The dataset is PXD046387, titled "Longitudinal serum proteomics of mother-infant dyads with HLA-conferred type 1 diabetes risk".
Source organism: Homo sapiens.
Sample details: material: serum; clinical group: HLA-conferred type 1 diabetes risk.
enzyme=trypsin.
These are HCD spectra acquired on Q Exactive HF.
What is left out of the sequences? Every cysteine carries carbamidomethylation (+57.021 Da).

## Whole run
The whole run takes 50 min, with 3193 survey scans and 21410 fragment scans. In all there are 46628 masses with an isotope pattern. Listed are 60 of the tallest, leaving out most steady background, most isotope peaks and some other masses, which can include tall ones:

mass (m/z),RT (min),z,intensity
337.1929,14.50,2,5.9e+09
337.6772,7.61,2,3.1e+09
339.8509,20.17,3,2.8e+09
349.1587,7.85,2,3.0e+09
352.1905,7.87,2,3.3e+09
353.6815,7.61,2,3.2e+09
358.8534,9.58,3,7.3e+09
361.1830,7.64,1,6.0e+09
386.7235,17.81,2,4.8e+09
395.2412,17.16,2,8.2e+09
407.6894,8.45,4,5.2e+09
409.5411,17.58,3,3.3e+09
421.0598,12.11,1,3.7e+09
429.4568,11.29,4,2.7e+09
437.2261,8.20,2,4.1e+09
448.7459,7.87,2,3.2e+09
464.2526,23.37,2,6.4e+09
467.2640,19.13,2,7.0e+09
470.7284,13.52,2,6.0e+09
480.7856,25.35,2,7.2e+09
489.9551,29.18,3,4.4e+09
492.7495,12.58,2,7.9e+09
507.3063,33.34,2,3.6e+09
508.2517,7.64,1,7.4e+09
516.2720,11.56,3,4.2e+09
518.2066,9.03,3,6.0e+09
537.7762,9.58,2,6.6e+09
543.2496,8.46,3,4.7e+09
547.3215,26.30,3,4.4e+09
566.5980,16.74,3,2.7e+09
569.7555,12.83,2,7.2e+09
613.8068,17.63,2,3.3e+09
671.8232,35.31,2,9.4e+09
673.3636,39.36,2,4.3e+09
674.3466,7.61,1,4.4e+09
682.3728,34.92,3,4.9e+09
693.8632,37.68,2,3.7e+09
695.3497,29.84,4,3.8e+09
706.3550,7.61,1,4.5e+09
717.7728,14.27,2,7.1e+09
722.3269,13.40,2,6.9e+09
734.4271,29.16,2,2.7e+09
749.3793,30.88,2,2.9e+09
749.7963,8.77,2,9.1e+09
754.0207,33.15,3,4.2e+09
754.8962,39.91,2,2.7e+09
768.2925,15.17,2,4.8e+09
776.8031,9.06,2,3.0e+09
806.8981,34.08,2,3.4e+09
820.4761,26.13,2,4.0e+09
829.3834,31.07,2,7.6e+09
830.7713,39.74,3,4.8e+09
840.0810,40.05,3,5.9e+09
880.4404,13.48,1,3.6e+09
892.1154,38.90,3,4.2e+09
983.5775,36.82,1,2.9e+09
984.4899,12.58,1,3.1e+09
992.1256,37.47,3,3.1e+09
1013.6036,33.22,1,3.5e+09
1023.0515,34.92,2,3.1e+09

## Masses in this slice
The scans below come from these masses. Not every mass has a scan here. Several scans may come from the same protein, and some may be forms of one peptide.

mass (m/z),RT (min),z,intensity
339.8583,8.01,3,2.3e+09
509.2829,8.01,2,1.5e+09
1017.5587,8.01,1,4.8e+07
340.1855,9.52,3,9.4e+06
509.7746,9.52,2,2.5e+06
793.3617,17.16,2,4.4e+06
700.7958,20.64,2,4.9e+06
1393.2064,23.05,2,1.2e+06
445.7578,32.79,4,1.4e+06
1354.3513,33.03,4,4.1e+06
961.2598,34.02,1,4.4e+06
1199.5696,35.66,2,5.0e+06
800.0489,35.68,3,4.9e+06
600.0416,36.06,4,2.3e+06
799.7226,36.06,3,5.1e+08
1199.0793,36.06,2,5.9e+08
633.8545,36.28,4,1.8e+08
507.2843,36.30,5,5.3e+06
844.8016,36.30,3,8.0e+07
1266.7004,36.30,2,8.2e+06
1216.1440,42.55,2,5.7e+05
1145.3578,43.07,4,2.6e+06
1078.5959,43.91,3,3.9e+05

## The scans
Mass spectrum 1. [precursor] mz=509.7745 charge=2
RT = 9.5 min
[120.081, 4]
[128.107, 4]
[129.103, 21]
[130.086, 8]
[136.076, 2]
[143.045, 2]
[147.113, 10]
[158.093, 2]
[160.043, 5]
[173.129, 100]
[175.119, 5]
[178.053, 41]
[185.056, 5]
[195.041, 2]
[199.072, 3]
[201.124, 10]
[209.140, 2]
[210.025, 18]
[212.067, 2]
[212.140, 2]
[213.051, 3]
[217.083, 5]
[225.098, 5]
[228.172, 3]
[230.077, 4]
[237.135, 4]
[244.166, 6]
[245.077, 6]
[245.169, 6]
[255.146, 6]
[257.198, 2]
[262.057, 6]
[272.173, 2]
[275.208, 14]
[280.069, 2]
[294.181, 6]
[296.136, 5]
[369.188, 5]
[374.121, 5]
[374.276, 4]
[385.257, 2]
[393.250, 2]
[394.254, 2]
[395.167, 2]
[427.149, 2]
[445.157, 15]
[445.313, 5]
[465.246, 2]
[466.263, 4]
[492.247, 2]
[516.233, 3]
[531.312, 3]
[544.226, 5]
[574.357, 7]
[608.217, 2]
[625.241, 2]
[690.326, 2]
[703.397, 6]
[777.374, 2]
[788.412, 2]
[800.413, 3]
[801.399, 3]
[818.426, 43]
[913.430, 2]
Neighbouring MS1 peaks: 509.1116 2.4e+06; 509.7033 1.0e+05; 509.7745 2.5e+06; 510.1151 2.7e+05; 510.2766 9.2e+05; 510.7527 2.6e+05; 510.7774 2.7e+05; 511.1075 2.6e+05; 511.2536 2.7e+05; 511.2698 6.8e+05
Interpreted peaks: 147.113 y1; 275.208 y2; 374.276 y3; 445.313 y4; 574.357 y5; 703.397 y6; 818.426 y7; 466.263 y8++; 201.124 b2; 129.103 y1-H2O; 130.086 y1-NH3; 257.198 y2-H2O; 800.413 y7-H2O; 801.399 y7-NH3; 173.129 a2; 217.083 int(N[Deamidated]E-CO); 228.172 int(VK); 245.077 int(N[Deamidated]E); 374.121 int(N[Deamidated]EE); 445.157 int(N[Deamidated]EEA)
Call: SLN[Deamidated]EEAVKK
Confidence in the match: almost certain, 99%
Runners-up: none close

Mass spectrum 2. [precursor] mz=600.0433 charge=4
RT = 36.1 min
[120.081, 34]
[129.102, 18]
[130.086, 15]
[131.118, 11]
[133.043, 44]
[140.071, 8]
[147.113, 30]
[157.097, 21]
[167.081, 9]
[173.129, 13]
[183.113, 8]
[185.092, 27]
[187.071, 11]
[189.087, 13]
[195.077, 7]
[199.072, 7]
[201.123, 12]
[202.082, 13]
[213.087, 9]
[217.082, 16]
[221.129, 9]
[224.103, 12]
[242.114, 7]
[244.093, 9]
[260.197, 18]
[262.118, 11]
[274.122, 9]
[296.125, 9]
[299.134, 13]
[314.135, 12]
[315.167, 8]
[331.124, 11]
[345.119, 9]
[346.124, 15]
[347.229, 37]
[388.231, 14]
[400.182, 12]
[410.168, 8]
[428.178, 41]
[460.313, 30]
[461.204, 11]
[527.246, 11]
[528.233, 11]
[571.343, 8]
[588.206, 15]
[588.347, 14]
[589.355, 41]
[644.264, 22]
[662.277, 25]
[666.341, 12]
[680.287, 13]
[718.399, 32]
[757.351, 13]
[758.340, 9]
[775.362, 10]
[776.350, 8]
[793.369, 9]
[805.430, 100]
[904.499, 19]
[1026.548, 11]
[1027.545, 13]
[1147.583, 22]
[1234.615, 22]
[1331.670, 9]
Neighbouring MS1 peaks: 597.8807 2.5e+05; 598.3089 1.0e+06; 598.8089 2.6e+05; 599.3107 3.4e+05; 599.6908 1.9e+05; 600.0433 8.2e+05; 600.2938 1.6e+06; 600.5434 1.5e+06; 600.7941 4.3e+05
Interpreted peaks: 147.113 y1; 260.197 y2; 347.229 y3; 460.313 y4; 589.355 y5; 718.399 y6; 805.430 y7; 904.499 y8; 1147.583 y11; 1234.615 y12; 1331.670 y13; 666.341 y13++; 680.287 b6; 793.369 b7; 129.102 y1-H2O; 130.086 y1-NH3; 571.343 y5-H2O; 213.087 b2-H2O; 314.135 b3-H2O; 461.204 b4-H2O; 662.277 b6-H2O; 775.362 b7-H2O; 776.350 b7-NH3; 157.097 int(PS-CO); 167.081 int(PS-H2O); 173.129 int(SL-CO); 183.113 int(SL-H2O); 185.092 int(PS); 187.071 int(GE); 189.087 int(SE-CO); 199.072 int(SE-H2O); 201.123 int(SL); 202.082 int(NS); 217.082 int(SE); 224.103 int(PSG-H2O); 242.114 int(PSG); 244.093 int(GGE); 262.118 int(FN); 274.122 int(LC); 299.134 int(PSGG); 315.167 int(NSL); 331.124 int(SGGE); 346.124 int(SEE); 428.178 int(PSGGE); 527.246 int(PSGGEV); 120.081 imm F; 133.043 imm C(cam)
Call: ETTFNSLLCPSGGEVSEELSLK
Confidence in the match: almost certain, 99%
Runners-up: none close

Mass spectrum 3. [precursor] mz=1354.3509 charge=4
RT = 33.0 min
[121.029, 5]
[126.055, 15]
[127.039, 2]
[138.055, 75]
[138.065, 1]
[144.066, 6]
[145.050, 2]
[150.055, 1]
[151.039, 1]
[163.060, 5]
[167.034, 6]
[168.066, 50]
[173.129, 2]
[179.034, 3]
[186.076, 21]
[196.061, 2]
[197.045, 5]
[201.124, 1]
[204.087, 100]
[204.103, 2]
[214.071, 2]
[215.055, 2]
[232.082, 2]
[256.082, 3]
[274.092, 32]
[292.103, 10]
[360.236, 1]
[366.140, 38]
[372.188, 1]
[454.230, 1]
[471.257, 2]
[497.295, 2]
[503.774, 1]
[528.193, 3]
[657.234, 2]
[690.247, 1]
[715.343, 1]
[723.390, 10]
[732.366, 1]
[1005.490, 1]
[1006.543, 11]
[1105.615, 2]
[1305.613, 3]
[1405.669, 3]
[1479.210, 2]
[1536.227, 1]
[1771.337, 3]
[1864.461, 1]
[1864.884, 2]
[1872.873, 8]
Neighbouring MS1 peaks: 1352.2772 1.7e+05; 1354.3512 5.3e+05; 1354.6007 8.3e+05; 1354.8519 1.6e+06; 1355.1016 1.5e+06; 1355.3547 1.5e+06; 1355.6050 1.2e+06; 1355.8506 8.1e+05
Interpreted peaks: none made
Call: unidentified

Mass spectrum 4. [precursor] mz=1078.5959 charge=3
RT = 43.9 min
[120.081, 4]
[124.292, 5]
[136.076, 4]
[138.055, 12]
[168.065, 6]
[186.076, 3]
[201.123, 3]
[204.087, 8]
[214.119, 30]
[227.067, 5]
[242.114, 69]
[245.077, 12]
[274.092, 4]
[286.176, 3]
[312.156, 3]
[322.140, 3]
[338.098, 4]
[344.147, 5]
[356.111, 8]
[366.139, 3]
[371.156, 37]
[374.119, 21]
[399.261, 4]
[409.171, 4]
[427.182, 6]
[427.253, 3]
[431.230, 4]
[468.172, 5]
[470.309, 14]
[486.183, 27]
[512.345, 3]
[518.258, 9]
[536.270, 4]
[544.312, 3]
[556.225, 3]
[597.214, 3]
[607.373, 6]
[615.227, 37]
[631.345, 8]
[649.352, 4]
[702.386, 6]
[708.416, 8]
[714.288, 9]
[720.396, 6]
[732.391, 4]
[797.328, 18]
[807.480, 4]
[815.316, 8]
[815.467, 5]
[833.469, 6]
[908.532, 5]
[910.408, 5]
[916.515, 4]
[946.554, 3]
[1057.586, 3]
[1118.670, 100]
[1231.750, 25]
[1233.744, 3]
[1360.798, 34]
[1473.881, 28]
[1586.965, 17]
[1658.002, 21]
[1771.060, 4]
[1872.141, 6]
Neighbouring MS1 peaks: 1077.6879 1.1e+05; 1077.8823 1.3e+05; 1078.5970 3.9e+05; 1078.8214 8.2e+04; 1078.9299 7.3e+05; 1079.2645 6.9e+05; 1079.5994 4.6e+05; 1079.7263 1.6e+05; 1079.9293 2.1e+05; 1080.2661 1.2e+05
Interpreted peaks: 470.309 y4; 607.373 y5; 708.416 y6; 807.480 y7; 908.532 y8; 1118.670 y10; 1231.750 y11; 1360.798 y12; 1473.881 y13; 1586.965 y14; 1658.002 y15; 1872.141 y17; 242.114 b3; 371.156 b4; 486.183 b5; 615.227 b6; 714.288 b7; 468.172 b5-H2O; 597.214 b6-H2O; 797.328 b8-H2O; 910.408 b9-H2O; 214.119 a3; 201.123 int(VT); 227.067 int(ED-H2O); 245.077 int(ED); 286.176 int(TIA); 322.140 int(SAY); 344.147 int(VED); 356.111 int(EDE-H2O); 374.119 int(EDE); 399.261 int(ITIA); 427.253 int(ALLE); 136.076 imm Y
Call: [Formyl]-GGVEDEVTLSAYITIALLEIPLTVTHPVVR
Confidence in the match: highly likely, 90%
Runners-up: none close

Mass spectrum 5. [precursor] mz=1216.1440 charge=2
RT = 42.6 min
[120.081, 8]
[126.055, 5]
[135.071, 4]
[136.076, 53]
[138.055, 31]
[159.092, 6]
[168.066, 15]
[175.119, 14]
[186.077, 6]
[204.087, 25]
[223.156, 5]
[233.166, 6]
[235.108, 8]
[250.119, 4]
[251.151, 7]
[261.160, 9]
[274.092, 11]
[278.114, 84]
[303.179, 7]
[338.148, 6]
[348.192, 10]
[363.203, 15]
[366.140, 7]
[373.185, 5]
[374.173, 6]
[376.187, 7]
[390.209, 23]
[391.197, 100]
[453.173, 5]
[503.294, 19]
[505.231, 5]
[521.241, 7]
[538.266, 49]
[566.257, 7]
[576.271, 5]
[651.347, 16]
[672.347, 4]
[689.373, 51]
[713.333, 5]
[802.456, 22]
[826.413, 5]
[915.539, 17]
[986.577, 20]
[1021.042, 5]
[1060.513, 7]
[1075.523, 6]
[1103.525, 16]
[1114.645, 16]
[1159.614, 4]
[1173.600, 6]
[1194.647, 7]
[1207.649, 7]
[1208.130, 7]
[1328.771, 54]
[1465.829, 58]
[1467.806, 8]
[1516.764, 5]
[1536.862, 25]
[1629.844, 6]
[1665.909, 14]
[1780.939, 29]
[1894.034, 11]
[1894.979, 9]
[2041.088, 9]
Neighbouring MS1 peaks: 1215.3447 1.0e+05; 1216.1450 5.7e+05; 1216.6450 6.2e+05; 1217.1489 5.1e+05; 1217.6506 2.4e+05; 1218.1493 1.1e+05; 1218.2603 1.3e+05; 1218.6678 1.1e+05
Interpreted peaks: 175.119 y1; 303.179 y2; 390.209 y3; 503.294 y4; 689.373 y5; 802.456 y6; 915.539 y7; 986.577 y8; 1114.645 y9; 1328.771 y11; 1465.829 y12; 1536.862 y13; 1665.909 y14; 1780.939 y15; 1894.034 y16; 2041.088 y17; 1021.042 y17++; 278.114 b2; 391.197 b3; 538.266 b4; 651.347 b5; 1103.525 b9; 1629.844 b14; 672.347 y5-NH3; 373.185 b3-H2O; 250.119 a2; 363.203 a3; 1075.523 a9; 223.156 int(HI-CO); 233.166 int(IF-CO); 251.151 int(HI); 261.160 int(IF); 338.148 int(EAH); 376.187 int(FID); 453.173 int(DEAH); 505.231 int(FIDE); 120.081 imm F; 136.076 imm Y; 159.092 imm W
Call: [Carbamyl]-AYIFIDEAHITQALIWLSQR
Confidence in the match: highly likely, 90%
Runners-up: none close

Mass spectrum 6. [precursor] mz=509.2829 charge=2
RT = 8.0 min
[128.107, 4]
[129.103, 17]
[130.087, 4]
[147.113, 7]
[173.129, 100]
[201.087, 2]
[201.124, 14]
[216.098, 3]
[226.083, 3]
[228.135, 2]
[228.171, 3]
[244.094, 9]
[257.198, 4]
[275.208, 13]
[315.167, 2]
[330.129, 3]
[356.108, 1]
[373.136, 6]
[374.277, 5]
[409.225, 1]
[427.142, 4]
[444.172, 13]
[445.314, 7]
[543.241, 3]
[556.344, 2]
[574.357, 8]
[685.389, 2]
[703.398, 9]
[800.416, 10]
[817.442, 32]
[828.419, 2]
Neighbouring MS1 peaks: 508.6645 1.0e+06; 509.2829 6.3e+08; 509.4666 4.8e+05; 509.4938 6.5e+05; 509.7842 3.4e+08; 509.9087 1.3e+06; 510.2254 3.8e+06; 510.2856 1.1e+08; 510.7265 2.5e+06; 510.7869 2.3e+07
Against scan 1, the neutral mass is about 0.98 Da lighter. The peaks in common include that scan's b2, y1, y2, y3, y4, y5 and y6. Moved by the same mass: that scan's y7 to 817.442.
Interpreted peaks: 147.113 y1; 275.208 y2; 374.277 y3; 445.314 y4; 574.357 y5; 703.398 y6; 817.442 y7; 409.225 y7++; 201.124 b2; 315.167 b3; 129.103 y1-H2O; 130.087 y1-NH3; 257.198 y2-H2O; 556.344 y5-H2O; 685.389 y6-H2O; 800.416 y7-NH3; 173.129 a2; 201.087 int(EA); 216.098 int(NE-CO); 226.083 int(NE-H2O); 228.135 int(LN); 228.171 int(VK); 244.094 int(NE); 330.129 int(EEA); 373.136 int(NEE); 444.172 int(NEEA)
Call: SLNEEAVKK
Confidence in the match: almost certain, 99%
Runners-up: none close

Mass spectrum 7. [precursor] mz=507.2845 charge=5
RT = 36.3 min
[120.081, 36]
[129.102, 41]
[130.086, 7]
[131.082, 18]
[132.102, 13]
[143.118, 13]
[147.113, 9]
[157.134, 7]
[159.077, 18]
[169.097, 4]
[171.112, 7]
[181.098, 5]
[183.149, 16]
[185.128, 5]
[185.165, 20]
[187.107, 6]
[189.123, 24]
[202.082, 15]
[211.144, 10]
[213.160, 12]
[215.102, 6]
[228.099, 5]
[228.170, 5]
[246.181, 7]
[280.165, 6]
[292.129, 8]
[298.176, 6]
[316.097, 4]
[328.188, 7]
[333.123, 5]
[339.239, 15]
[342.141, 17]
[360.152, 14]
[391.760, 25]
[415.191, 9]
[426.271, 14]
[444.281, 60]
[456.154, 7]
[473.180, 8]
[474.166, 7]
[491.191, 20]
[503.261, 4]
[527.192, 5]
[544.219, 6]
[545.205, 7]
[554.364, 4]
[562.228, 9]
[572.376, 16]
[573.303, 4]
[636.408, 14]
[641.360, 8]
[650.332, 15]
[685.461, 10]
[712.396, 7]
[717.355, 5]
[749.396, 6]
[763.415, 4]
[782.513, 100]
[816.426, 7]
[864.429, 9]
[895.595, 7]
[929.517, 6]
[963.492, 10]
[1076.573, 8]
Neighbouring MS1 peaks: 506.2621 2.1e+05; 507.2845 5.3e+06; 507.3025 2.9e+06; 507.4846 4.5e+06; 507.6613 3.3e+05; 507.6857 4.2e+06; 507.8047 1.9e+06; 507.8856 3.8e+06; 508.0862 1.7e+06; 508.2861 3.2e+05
Interpreted peaks: 147.113 y1; 246.181 y2; 444.281 y4; 572.376 y5; 685.461 y6; 782.513 y7; 391.760 y7++; 895.595 y8; 159.077 b2; 360.152 b4; 491.191 b5; 562.228 b6; 717.355 b14++; 129.102 y1-H2O; 130.086 y1-NH3; 228.170 y2-H2O; 426.271 y4-H2O; 554.364 y5-H2O; 228.099 b3-H2O; 342.141 b4-H2O; 473.180 b5-H2O; 474.166 b5-NH3; 544.219 b6-H2O; 545.205 b6-NH3; 131.082 a2; 157.134 int(AI-CO); 169.097 int(VS-H2O); 183.149 int(IP-CO); 185.128 int(AI); 185.165 int(IV-CO); 187.107 int(VS); 202.082 int(SN); 211.144 int(IP); 213.160 int(IV); 215.102 int(VD); 280.165 int(PTV-H2O); 292.129 int(SGF); 298.176 int(PTV); 328.188 int(IVD); 333.123 int(SNM); 339.239 int(PLK); 636.408 int(PLKPTV); 120.081 imm F
Call: SASNMAIVDVKMVSGFIPLKPTVK
Confidence in the match: almost certain, 99%
Runners-up: none close

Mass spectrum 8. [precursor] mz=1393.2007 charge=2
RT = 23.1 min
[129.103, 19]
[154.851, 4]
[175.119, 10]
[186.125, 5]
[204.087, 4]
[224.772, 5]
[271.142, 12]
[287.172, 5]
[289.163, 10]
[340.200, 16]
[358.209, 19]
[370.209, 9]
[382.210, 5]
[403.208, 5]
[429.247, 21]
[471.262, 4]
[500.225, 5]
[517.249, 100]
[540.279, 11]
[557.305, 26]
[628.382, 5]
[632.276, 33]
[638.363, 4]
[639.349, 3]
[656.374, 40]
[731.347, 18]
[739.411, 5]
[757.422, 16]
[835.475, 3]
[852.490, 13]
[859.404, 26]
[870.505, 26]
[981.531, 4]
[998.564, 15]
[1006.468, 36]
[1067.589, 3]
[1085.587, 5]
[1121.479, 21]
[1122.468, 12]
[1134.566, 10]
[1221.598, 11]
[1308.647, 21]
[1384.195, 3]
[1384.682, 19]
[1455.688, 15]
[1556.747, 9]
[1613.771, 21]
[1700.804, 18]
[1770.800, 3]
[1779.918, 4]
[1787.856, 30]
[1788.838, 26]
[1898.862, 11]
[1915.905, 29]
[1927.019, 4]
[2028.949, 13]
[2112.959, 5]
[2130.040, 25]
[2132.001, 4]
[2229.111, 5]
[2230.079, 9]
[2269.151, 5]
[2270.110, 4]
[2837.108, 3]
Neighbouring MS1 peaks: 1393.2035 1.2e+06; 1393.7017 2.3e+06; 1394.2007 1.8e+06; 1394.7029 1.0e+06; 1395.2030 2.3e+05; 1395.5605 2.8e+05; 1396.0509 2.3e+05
Interpreted peaks: 175.119 y1; 289.163 y2; 403.208 y3; 517.249 y4; 632.276 y5; 731.347 y6; 859.404 y7; 1006.468 y8; 1134.566 y9; 1221.598 y10; 1455.688 y12; 1556.747 y13; 1613.771 y14; 1700.804 y15; 1915.905 y17; 2130.040 y19; 2229.111 y20; 287.172 b3; 358.209 b4; 429.247 b5; 557.305 b6; 656.374 b7; 757.422 b8; 870.505 b9; 998.564 b10; 1085.587 b11; 1779.918 b18; 2269.151 b22; 500.225 y4-NH3; 1770.800 y16-NH3; 1898.862 y17-NH3; 340.200 b4-H2O; 540.279 b6-NH3; 638.363 b7-H2O; 639.349 b7-NH3; 739.411 b8-H2O; 852.490 b9-H2O; 981.531 b10-NH3; 1067.589 b11-H2O; 628.382 a7; 1384.195 precursor-H2O++; 1384.682 precursor-NH3++; 186.125 int(GK); 271.142 int(AAQ); 370.209 int(AAQV)
Call: TGKAAQVTIQSSGTFSSKFQVDNNNR
Confidence in the match: almost certain, 99%
Runners-up: none close

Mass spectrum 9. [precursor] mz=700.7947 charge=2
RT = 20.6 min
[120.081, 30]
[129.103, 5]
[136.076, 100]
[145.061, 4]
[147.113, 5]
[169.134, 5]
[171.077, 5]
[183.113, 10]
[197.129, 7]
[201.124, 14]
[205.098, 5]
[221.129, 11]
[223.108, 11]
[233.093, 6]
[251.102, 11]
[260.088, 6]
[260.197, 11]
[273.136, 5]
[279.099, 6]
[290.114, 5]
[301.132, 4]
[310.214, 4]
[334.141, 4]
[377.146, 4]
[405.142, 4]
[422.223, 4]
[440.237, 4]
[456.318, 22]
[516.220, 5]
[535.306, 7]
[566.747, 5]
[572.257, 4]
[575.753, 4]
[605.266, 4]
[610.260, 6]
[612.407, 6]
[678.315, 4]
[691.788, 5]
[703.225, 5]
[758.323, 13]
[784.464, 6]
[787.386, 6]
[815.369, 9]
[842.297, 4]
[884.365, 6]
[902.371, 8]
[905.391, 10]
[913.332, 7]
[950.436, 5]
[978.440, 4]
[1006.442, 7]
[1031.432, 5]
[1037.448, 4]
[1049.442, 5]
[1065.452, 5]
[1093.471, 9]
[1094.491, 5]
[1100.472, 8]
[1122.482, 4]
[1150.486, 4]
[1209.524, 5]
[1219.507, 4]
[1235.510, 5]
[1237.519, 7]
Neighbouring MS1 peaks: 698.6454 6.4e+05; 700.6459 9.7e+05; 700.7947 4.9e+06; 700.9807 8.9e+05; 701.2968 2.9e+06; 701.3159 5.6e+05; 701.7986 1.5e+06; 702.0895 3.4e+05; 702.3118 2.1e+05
Interpreted peaks: none made
Call: no reliable match

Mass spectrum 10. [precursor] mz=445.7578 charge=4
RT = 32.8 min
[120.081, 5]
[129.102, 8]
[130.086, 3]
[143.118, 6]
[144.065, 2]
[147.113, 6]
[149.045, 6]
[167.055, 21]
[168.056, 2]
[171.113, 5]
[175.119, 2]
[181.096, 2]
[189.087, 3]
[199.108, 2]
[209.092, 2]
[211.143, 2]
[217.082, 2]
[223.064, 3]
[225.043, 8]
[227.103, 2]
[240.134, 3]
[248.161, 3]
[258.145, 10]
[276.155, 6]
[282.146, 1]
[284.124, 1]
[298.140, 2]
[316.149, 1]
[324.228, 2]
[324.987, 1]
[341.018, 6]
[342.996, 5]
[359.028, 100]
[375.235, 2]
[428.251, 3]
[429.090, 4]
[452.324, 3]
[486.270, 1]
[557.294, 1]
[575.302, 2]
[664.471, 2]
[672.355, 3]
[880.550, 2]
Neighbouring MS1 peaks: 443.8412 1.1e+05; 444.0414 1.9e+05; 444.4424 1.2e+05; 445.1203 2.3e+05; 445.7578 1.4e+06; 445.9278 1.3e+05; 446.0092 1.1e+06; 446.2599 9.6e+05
Interpreted peaks: 147.113 y1; 276.155 y2; 575.302 y5; 672.355 y6; 217.082 b2; 316.149 b3; 880.550 b8; 129.102 y1-H2O; 130.086 y1-NH3; 258.145 y2-H2O; 428.251 y4-H2O; 557.294 y5-H2O; 298.140 b3-H2O; 375.235 b7-H2O++; 189.087 a2
Call: DTVIKPLLVEPEGLEK
Confidence in the match: highly likely, 90%
Runners-up: none close

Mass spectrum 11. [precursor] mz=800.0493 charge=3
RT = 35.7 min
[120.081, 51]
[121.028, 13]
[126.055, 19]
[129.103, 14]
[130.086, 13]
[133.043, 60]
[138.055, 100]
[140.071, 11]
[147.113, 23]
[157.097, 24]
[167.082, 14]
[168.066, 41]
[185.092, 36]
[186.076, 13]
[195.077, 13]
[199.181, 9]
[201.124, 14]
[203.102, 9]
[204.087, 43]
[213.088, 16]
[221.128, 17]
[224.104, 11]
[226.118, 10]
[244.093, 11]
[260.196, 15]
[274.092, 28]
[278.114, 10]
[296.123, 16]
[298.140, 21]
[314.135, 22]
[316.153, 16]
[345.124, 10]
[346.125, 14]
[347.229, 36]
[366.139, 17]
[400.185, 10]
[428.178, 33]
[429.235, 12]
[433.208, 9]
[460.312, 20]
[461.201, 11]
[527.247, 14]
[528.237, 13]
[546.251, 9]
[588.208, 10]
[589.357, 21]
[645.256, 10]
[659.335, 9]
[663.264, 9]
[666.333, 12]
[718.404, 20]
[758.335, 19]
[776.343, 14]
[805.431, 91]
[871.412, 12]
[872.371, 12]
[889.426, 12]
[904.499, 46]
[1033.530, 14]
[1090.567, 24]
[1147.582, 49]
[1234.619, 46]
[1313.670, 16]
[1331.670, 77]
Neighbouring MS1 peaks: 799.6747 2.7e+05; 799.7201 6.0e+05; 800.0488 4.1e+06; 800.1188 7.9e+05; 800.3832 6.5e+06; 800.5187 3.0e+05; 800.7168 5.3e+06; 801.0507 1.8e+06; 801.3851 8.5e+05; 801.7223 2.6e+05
Relative to scan 2, this peptide measures about 0.98 Da heavier. Shared peaks include that scan's y5, y6, y7, y8, y11, y12, y13 and y13++.
Interpreted peaks: 147.113 y1; 260.196 y2; 347.229 y3; 460.312 y4; 589.357 y5; 718.404 y6; 805.431 y7; 904.499 y8; 1033.530 y9; 1090.567 y10; 1147.582 y11; 1234.619 y12; 1331.670 y13; 666.333 y13++; 129.103 y1-H2O; 130.086 y1-NH3; 1313.670 y13-H2O; 213.088 b2-H2O; 314.135 b3-H2O; 461.201 b4-H2O; 663.264 b6-H2O; 776.343 b7-H2O; 889.426 b8-H2O; 203.102 a2; 157.097 int(PS-CO); 167.082 int(PS-H2O); 185.092 int(PS); 201.124 int(SL); 244.093 int(GGE); 298.140 int(N[Deamidated]SL-H2O); 316.153 int(N[Deamidated]SL); 345.124 int(CPS); 346.125 int(SEE); 428.178 int(PSGGE); 429.235 int(N[Deamidated]SLL); 527.247 int(PSGGEV); 120.081 imm F; 133.043 imm C(cam)
Call: ETTFN[Deamidated]SLLCPSGGEVSEELSLK
Confidence in the match: highly likely, 95%
Runners-up: none close

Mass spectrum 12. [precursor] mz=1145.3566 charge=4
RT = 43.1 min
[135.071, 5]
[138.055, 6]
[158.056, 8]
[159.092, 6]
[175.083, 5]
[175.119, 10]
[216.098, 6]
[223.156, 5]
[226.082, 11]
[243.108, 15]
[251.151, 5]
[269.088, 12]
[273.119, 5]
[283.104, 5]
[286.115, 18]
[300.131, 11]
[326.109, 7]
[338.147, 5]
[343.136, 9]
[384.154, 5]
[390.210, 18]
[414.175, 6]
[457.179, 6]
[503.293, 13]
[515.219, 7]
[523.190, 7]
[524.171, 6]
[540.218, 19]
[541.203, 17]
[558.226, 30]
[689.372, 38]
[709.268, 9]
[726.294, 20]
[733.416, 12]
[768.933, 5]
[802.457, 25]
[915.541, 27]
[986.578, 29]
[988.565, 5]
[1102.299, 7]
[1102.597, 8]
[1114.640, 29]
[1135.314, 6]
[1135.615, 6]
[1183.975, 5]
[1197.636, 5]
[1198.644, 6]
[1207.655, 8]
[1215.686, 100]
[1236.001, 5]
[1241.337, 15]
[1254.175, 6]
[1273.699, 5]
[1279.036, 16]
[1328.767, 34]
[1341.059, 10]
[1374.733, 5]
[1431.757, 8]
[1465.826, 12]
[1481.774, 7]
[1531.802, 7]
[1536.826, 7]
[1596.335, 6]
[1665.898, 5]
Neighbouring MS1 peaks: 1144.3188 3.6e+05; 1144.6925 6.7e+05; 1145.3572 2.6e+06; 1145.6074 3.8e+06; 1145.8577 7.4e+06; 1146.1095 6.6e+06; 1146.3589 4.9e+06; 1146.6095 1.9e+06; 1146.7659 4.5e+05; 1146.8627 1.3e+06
Compared with scan 5, this peptide measures about 2147.12 Da heavier. The peaks in common include scan 5's y5, y6, y7, y8, y9, y11, y12 and y14.
Interpreted peaks: 175.119 y1; 390.210 y3; 503.293 y4; 689.372 y5; 802.457 y6; 915.541 y7; 986.578 y8; 1114.640 y9; 1215.686 y10; 1328.767 y11; 1465.826 y12; 733.416 y12++; 768.933 y13++; 1665.898 y14; 1531.802 y26++; 1183.975 y30+++; 1207.655 y31+++; 1241.337 y32+++; 1279.036 y33+++; 1341.059 y34+++; 1374.733 y35+++; 1431.757 y37+++; 158.056 b1; 286.115 b2; 343.136 b3; 457.179 b4; 558.226 b5; 1198.644 y10-NH3; 269.088 b2-NH3; 326.109 b3-NH3; 540.218 b5-H2O; 541.203 b5-NH3; 726.294 b6-H2O; 216.098 int(NT); 223.156 int(HI-CO); 251.151 int(HI); 273.119 int(GNT); 300.131 int(QGN); 338.147 int(EAH); 159.092 imm W
Call: [Carbamyl]-NQGNTWLTAFVLKTFAQARAYIFIDEAHITQALIWLSQR
Confidence in the match: highly likely, 90%
Runners-up: none close

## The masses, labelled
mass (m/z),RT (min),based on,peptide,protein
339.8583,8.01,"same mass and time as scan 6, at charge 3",SLNEEAVKK,A2M
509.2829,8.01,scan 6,SLNEEAVKK,A2M
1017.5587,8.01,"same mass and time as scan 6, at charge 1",SLNEEAVKK,A2M
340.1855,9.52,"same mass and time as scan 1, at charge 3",SLN[Deamidated]EEAVKK,A2M
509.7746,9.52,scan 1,SLN[Deamidated]EEAVKK,A2M
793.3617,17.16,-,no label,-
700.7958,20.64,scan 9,no label,-
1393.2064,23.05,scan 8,TGKAAQVTIQSSGTFSSKFQVDNNNR,A2M
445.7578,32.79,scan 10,DTVIKPLLVEPEGLEK,A2M
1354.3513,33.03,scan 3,no label,-
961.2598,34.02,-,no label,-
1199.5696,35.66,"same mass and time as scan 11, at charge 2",ETTFN[Deamidated]SLLCPSGGEVSEELSLK,A2M
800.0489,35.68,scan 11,ETTFN[Deamidated]SLLCPSGGEVSEELSLK,A2M
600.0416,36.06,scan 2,ETTFNSLLCPSGGEVSEELSLK,A2M
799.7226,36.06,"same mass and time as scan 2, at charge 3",ETTFNSLLCPSGGEVSEELSLK,A2M
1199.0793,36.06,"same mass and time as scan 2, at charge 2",ETTFNSLLCPSGGEVSEELSLK,A2M
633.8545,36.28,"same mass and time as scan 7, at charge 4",SASNMAIVDVKMVSGFIPLKPTVK,A2M
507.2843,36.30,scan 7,SASNMAIVDVKMVSGFIPLKPTVK,A2M
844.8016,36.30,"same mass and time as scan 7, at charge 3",SASNMAIVDVKMVSGFIPLKPTVK,A2M
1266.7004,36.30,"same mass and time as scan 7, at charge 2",SASNMAIVDVKMVSGFIPLKPTVK,A2M
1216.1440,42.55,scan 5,[Carbamyl]-AYIFIDEAHITQALIWLSQR,A2M
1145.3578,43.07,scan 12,[Carbamyl]-NQGNTWLTAFVLKTFAQARAYIFIDEAHITQALIWLSQR,A2M
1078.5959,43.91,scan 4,[Formyl]-GGVEDEVTLSAYITIALLEIPLTVTHPVVR,A2M

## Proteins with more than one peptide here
- Scans 1, 2, 4, 5, 6, 7, 8, 10, 11 and 12: 8 peptides of Alpha-2-macroglobulin (A2M, P01023). These scans cover residues 897-934, 1035-1073, 1093-1122, 1169-1177, 1272-1297 and 1374-1397 of its 1474 residues.